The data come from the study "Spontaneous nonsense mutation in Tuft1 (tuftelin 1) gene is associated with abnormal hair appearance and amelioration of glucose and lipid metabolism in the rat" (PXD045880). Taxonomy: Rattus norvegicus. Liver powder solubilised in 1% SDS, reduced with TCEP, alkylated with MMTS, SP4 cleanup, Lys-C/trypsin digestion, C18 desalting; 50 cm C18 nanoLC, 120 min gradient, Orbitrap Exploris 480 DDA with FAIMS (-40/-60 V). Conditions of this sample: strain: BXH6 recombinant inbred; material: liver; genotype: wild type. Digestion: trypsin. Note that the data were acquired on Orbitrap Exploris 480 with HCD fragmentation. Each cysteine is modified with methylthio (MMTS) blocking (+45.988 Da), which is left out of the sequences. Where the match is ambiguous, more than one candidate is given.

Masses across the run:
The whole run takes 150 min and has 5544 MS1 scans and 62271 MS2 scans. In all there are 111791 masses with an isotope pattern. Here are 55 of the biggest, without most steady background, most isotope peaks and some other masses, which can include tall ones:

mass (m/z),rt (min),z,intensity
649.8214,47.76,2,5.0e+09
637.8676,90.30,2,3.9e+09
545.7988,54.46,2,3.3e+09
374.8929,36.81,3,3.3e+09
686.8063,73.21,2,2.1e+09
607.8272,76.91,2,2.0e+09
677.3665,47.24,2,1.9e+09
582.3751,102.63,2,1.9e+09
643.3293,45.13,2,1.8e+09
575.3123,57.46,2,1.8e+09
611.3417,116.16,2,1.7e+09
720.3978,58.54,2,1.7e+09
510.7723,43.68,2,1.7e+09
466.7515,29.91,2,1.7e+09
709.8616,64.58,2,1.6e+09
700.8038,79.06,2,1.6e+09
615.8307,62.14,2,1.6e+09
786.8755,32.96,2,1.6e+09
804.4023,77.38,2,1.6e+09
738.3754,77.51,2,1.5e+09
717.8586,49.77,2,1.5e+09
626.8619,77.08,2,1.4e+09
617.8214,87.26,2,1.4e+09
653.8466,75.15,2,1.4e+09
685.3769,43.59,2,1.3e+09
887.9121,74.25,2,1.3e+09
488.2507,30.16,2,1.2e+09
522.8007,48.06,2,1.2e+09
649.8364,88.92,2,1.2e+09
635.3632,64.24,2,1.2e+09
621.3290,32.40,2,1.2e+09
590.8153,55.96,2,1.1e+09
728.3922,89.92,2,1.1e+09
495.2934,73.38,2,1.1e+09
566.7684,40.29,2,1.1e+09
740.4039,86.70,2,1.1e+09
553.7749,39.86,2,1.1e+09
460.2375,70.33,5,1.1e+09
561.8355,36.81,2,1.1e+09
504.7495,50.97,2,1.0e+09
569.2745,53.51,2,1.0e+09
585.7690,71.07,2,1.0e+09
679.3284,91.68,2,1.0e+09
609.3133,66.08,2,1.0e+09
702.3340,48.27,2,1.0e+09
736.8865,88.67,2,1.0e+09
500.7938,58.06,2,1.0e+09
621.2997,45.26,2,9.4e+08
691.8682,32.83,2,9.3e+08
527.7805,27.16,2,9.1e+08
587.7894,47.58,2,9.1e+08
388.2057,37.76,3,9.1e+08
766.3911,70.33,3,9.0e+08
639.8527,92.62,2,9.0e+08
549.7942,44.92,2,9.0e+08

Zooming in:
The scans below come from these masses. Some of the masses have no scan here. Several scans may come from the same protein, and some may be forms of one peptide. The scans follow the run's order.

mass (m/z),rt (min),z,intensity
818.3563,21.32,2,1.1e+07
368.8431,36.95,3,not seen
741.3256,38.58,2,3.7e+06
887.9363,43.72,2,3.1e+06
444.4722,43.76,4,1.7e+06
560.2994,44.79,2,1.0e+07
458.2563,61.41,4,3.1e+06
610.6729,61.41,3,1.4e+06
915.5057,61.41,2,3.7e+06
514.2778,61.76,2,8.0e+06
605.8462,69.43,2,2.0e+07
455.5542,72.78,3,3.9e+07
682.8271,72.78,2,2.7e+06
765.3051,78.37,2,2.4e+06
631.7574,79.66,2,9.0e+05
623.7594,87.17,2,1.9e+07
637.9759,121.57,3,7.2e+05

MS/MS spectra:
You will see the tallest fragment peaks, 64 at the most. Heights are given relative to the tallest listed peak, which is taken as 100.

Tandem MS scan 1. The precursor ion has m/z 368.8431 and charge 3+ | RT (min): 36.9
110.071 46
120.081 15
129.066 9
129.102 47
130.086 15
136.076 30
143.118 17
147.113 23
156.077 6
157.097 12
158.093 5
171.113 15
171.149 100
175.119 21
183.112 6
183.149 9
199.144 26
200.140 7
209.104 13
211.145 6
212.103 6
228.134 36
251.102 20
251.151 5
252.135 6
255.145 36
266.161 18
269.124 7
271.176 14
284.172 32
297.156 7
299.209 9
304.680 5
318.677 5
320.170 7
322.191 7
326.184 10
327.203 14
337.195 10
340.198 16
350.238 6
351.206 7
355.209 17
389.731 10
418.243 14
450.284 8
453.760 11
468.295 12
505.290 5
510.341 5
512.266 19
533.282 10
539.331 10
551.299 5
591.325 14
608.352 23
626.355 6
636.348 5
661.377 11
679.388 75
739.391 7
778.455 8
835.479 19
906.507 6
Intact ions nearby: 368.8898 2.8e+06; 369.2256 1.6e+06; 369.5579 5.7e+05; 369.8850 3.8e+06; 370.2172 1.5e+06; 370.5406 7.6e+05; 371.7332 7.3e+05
Matched peaks: immonium Y (136.076); y1 (175.119); immonium F (120.081); y3 (450.284); b2 (320.170); y2 (322.191); y5 (636.348); y1-NH3 (158.093); y5++ (318.677)
Possible sequences:
1) YRCDAKFR: high

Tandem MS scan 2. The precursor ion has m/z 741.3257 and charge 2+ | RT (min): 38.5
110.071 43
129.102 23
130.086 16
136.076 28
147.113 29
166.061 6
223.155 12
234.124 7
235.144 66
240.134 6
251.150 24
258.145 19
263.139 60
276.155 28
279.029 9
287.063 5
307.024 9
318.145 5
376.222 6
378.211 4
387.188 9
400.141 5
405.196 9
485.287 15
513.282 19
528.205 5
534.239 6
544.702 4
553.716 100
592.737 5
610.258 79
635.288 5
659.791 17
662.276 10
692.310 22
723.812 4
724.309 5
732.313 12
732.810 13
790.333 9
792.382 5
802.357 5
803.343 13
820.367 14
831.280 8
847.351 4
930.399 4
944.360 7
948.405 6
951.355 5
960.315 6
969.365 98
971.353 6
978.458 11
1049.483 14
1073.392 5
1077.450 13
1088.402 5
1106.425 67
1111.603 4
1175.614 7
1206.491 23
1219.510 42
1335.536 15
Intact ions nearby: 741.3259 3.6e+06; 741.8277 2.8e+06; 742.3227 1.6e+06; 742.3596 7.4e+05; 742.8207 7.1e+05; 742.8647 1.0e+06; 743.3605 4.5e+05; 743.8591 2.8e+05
Matched peaks: y9++ (553.716); y8 (969.365); y10++ (610.258); y9 (1106.425); a2 (235.144); b2 (263.139); immonium H (110.071); y10 (1219.510); y1 (147.113); y2 (276.155); immonium Y (136.076); internal LH (251.150); b10 (1206.491); y1-H2O (129.102); y6 (692.310); b4 (513.282); y2-H2O (258.145); y11++ (659.791); y1-NH3 (130.086); a4 (485.287); b11 (1335.536); y7 (820.367); p-NH3++ (732.810); b9 (1077.450); y7-NH3 (803.343); internal LH-CO (223.155); p-H2O++ (732.313); b5 (662.276); y3 (405.196); y3-H2O (387.188); b6 (790.333); y4 (534.239); b3 (376.222); b8 (948.405); y5 (635.288); internal LHCQ (528.205); y7-H2O (802.357); y8-H2O (951.355); internal HC (287.063); b8-H2O (930.399); b7 (847.351)
Possible sequences:
1) YVLHCQGTEEEK: very high

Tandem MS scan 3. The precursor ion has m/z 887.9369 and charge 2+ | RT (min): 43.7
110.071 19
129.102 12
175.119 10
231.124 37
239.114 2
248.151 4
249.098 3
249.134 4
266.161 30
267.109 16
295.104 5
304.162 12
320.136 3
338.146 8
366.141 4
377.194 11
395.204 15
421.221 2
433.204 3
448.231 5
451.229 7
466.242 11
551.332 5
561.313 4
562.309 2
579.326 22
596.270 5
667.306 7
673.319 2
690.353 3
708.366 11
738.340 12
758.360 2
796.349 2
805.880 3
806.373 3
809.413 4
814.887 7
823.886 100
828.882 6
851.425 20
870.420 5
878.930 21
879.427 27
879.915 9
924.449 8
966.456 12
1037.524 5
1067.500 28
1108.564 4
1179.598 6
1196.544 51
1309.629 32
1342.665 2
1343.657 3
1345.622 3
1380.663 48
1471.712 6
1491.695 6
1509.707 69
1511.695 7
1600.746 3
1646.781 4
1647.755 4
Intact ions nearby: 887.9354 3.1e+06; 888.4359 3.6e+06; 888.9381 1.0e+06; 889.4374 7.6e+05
Matched peaks: y14++ (823.886); y13 (1509.707); y10 (1196.544); y12 (1380.663); y11 (1309.629); b2 (266.161); y9 (1067.500); p-NH3++ (879.427); b5 (579.326); p-H2O++ (878.930); y7 (851.425); immonium H (110.071); internal HE (267.109); b3 (395.204); y6 (738.340); y2 (304.162); y8 (966.456); b3-H2O (377.194); b6 (708.366); b4 (466.242); y1 (175.119); internal HEA (338.146); b8 (924.449); internal HEAI (451.229); y5 (667.306); y14-H2O++ (814.887); y13-H2O (1491.695); b13 (1471.712); b11 (1179.598); b9 (1037.524); b4-H2O (448.231); y4 (596.270); a5 (551.332); b2-H2O (248.151); b10 (1108.564); b2-NH3 (249.134); b7 (809.413); y14 (1646.781); b5-H2O (561.313); b14 (1600.746); internal HE-H2O (249.098); b12 isotope (1343.657); b6-H2O (690.353); y3 (433.204); internal HEA-H2O (320.136); b12 (1342.665); internal HE-CO (239.114)
Possible sequences:
1) KHEAIETDIAAYEER: very high

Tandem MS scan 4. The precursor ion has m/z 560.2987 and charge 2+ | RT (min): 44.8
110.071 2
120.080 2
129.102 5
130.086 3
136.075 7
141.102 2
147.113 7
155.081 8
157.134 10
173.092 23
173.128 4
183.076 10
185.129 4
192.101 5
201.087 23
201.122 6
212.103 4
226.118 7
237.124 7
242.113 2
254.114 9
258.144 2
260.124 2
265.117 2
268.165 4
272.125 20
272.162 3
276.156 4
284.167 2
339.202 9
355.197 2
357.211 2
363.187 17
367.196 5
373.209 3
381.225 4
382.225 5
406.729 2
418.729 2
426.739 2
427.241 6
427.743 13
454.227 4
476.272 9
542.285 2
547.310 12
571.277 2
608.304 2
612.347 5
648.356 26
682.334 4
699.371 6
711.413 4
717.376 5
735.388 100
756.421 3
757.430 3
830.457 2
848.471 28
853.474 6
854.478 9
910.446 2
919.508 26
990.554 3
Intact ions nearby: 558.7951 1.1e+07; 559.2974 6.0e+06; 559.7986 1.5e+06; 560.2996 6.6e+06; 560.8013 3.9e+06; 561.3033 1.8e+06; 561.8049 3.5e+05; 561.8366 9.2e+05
Matched peaks: y7 (735.388); y8 (848.471); y6 (648.356); y9 (919.508); b2 (201.087); a2 (173.092); b3 (272.125); y3 (363.187); y5 (547.310); internal AL-CO (157.134); b2-H2O (183.076); b3-H2O (254.114); y4 (476.272); y1 (147.113); internal LS (201.122); b4-H2O (367.196); y7-H2O (717.376); y1-H2O (129.102); internal AL (185.129); internal LS-CO (173.128); y2 (276.156); b5-H2O (454.227); internal ALST (373.209); y10 (990.554); internal ALS (272.162); y1-NH3 (130.086); y8-H2O (830.457); y2-H2O (258.144); internal STA-H2O (242.113); internal STA (260.124)
Possible sequences:
1) EAALSTALSEK: very high

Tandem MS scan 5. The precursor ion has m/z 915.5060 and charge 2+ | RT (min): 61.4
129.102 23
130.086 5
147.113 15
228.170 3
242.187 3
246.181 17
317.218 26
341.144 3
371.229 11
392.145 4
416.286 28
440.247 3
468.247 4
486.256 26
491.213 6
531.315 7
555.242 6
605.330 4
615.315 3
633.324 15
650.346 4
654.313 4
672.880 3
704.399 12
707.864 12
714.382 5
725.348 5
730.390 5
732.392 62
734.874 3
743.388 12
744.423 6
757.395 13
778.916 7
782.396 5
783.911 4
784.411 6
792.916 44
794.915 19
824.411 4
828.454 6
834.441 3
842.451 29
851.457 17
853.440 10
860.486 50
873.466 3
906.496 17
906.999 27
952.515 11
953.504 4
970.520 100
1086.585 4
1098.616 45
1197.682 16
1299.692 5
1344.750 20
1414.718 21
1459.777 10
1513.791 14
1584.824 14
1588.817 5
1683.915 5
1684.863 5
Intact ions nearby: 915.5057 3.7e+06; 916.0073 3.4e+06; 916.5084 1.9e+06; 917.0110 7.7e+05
Matched peaks: y9 (970.520); b6 (732.392); b7 (860.486); y10 (1098.616); b14++ (792.916); b15++ (842.451); y4 (416.286); p-H2O++ isotope (906.999); b4 (486.256); y3 (317.218); y1-H2O (129.102); b12 (1414.718); y12 (1344.750); y14++ (794.915); y15++ (851.457); y2 (246.181); p-H2O++ (906.496); y11 (1197.682); b5 (633.324); y1 (147.113); b13 (1513.791); b14 (1584.824); b13++ (757.395); b12++ (707.864); a6 (704.399); b3 (371.229); y9-H2O (952.515); y13 (1459.777); y5 (531.315); b14-NH3++ (784.411); internal PENVD (555.242); internal EDFV (491.213); y7 (744.423); b11 (1299.692); y1-NH3 (130.086); y14 (1588.817); b6-H2O (714.382); y13++ (730.390); a5 (605.330); internal EDF (392.145); b4-H2O (468.247); b9 (1086.585); internal PENVDV (654.313); b11++ (650.346); b14-H2O++ (783.911); y12++ (672.880); b2 (242.187); internal PEN (341.144); b5-H2O (615.315); y8 (873.466); y2-H2O (228.170)
Possible sequences:
1) KLEDFVKPENVDVAVK: very high

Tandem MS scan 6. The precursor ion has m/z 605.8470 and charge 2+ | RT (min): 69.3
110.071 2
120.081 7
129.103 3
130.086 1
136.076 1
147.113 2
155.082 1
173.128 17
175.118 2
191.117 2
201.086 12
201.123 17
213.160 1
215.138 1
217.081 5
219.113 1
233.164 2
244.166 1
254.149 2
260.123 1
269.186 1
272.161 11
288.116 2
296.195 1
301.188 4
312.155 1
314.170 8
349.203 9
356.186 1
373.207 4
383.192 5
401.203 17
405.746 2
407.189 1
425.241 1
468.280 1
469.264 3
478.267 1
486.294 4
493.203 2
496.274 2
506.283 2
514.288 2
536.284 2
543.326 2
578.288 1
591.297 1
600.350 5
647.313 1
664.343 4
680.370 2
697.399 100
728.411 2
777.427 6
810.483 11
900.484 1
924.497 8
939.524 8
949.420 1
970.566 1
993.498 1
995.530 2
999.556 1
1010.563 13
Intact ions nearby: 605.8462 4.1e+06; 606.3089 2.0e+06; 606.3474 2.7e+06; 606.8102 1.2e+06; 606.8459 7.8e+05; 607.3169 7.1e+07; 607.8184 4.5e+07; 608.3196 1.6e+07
Matched peaks: y7 (697.399); b4 (401.203); b2 (201.123); a2 (173.128); y10 (1010.563); internal AE (201.086); b3 (272.161); y8 (810.483); y7++ (349.203); y9 (939.524); internal LAE (314.170); b4-H2O (383.192); y6 (600.350); a5 (486.294); a4 (373.207); y8++ (405.746); y5 (543.326); b5-H2O (496.274); b5 (514.288); b3-H2O (254.149); y7-NH3 (680.370); y1 (175.118); internal TL (215.138); a3 (244.166); internal PG (155.082)
Possible sequences:
1) SLAELPGPGTLR: very high

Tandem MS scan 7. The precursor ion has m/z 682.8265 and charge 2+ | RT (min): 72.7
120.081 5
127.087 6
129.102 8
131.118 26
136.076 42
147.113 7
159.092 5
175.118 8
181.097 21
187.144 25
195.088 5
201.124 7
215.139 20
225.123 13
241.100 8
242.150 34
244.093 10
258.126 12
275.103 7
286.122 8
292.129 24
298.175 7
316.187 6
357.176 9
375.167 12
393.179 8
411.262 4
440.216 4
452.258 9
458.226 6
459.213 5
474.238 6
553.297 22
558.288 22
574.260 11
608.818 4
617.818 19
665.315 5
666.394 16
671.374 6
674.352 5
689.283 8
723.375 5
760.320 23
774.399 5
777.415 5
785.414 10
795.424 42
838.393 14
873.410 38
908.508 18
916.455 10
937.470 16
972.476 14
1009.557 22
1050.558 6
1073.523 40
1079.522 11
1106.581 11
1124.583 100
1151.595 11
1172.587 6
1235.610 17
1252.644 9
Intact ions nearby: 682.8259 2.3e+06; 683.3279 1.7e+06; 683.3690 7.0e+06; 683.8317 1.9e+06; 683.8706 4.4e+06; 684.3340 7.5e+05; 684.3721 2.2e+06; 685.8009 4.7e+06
Matched peaks: immonium Y (136.076); y9 (1073.523); y7 (873.410); b2 (292.129); y6 (760.320); y8 (972.476); b3-H2O (375.167); y4 (574.260); y5 (689.283); y1 (175.118); b3 (393.179); b2-NH3 (275.103); b4-H2O (474.238)
Possible sequences:
1) YQTVIADICHR: very high
Probable co-eluting peptide: IQDTIEITGTFK (2+, m/z 683.37): y1 (147.113); b2 (242.150); b3 (357.176); b4 (458.226); y5 (553.297); y7 (795.424); y8 (908.508); y9 (1009.557); y10 (1124.583); y11 (1252.644)

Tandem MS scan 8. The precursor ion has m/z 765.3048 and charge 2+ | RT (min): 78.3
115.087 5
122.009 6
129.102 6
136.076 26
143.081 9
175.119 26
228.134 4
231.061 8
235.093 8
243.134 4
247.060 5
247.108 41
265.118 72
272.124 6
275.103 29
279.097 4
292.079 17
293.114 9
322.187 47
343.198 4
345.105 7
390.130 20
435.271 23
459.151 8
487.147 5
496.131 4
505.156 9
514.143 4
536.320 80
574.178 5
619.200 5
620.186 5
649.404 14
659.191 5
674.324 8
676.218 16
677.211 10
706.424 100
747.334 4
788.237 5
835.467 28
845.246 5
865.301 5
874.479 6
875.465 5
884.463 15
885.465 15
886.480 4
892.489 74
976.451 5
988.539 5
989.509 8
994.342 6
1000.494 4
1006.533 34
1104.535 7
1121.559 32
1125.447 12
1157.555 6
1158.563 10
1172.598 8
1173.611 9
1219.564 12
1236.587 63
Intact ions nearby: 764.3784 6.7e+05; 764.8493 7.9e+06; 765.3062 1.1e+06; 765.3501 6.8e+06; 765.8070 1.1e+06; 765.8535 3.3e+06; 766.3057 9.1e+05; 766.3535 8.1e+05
Matched peaks: b3 (292.079); y9 (1125.447); b2 (143.081); y8 (976.451); a2 (115.087); y2-H2O (243.134)
Possible sequences:
1) AACICAEEEKEEL: high
Probable co-eluting peptide: VDGVSADPIPESWR (2+, m/z 764.38): y1 (175.119); b3 (272.124); y5 (674.324); y7 (884.463); y10 (1157.555)

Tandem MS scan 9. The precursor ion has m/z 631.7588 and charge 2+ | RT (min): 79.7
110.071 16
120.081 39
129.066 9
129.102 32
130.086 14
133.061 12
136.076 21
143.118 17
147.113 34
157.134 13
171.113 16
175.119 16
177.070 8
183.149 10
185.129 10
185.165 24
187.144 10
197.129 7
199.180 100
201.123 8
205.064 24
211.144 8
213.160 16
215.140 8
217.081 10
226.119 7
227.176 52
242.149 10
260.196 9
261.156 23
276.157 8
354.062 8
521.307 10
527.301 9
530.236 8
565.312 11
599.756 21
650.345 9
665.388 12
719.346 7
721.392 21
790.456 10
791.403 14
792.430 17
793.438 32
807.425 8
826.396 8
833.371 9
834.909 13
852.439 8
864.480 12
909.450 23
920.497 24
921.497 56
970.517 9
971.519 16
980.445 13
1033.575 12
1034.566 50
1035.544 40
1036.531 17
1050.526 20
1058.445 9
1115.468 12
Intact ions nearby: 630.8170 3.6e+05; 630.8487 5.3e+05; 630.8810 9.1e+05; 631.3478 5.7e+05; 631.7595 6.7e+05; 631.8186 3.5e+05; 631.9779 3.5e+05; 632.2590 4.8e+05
Matched peaks: immonium F (120.081); y1 (147.113); y1-H2O (129.102); b2 (205.064); y2 (261.156); y8 (909.450); y6 (721.392); p-CH4SO++ (599.756); y1-NH3 (130.086); y10 (1115.468); y4 (521.307); y9 (1058.445); y5 (650.345); a2 (177.070); b3 (354.062); y7 (852.439)
Possible sequences:
1) M[+15.9949]GCGMAEFLNK: very high

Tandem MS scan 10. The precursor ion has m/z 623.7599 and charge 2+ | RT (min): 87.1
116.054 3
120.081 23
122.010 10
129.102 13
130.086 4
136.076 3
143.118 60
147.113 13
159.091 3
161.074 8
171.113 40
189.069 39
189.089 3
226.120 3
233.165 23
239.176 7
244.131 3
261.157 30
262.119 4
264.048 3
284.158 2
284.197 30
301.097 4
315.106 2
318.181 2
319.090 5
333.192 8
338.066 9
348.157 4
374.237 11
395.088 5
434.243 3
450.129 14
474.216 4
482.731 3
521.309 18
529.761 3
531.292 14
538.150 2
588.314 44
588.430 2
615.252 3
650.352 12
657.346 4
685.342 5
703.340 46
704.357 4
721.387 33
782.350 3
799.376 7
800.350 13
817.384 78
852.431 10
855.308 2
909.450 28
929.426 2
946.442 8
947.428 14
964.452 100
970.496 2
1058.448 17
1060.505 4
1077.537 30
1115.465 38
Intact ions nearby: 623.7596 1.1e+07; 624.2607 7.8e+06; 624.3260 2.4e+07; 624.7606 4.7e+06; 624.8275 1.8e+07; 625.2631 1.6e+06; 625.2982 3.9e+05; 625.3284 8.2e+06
Against scan 9, this peptide measures about 16.00 Da lighter. The peaks in common include that scan's y2, y4, y5, y6, y7, y8, y9 and y10. Shifted by that mass: that scan's b2 to 189.069, b3 to 338.066.
Matched peaks: b2 (189.069); y10 (1115.465); y6 (721.387); y2 (261.157); y8 (909.450); immonium F (120.081); y4 (521.309); y9 (1058.448); y1-H2O (129.102); y1 (147.113); y5 (650.352); y3 (374.237); y7 (852.431); b3 (338.066); a2 (161.074); b4 (395.088); internal AEF (348.157); y1-NH3 (130.086); y6-NH3 (704.357); y2-NH3 (244.131); internal GCG (264.048)
Possible sequences:
1) MGCGMAEFLNK: very high

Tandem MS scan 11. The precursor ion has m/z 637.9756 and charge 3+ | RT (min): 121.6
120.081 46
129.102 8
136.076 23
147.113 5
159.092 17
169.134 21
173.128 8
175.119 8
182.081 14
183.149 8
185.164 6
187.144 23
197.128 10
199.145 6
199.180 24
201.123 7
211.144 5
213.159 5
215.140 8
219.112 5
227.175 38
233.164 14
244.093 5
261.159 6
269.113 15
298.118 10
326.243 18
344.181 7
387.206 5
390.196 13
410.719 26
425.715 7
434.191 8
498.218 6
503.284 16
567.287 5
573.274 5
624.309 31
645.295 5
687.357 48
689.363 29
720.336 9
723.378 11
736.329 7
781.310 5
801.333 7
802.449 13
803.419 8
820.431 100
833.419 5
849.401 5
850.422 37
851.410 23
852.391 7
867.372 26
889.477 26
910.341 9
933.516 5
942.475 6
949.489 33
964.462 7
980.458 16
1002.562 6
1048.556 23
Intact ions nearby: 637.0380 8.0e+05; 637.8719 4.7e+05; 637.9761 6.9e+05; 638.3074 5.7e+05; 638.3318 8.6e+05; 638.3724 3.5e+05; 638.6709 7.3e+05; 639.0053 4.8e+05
Matched peaks: immonium F (120.081); y5 (689.363); y7 (889.477); immonium W (159.092); y4 (503.284); a2 (233.164); y3 (390.196); y6 (802.449); b7 (910.341); y1-H2O (129.102); y8 (1002.562); b2 (261.159); y1 (147.113); b6 (781.310)
Possible sequences:
1) FLQDCQELSLWINEK: very high

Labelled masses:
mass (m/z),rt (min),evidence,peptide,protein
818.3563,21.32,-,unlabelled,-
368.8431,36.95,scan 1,YRCDAKFR,Pla2g12b
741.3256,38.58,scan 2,YVLHCQGTEEEK,Etf1
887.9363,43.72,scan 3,KHEAIETDIAAYEER,Sptbn1
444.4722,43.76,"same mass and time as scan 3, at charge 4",KHEAIETDIAAYEER,Sptbn1
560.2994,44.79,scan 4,EAALSTALSEK,Lmna
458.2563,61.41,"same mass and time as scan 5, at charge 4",KLEDFVKPENVDVAVK,Fdft1
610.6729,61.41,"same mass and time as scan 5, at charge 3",KLEDFVKPENVDVAVK,Fdft1
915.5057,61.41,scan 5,KLEDFVKPENVDVAVK,Fdft1
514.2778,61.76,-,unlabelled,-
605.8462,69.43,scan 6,SLAELPGPGTLR,Cyp27a1
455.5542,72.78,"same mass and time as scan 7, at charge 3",YQTVIADICHR,Fdft1
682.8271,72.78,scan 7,YQTVIADICHR,Fdft1
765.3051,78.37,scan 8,AACICAEEEKEEL,Pla2g12b
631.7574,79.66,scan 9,M[+15.9949]GCGMAEFLNK,Fdft1
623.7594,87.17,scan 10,MGCGMAEFLNK,Fdft1
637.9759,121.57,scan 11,FLQDCQELSLWINEK,Sptbn1

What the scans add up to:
- Scans 1 and 8: 2 peptides of Similar to phospholipase A2, group XIIB, isoform CRA_c (Pla2g12b, A6K3U7). These scans cover residues 127-134 and 208-220 of its 220 residues.
- Scans 3 and 11: 2 peptides of Spectrin beta chain (Sptbn1, A6JQC5). These scans cover residues 463-477 and 1280-1294 of its 2363 residues.
- Scans 5, 7, 9 and 10: 3 peptides of Squalene synthase (Fdft1, Q02769). These scans cover residues 139-160 and 242-257 of its 416 residues.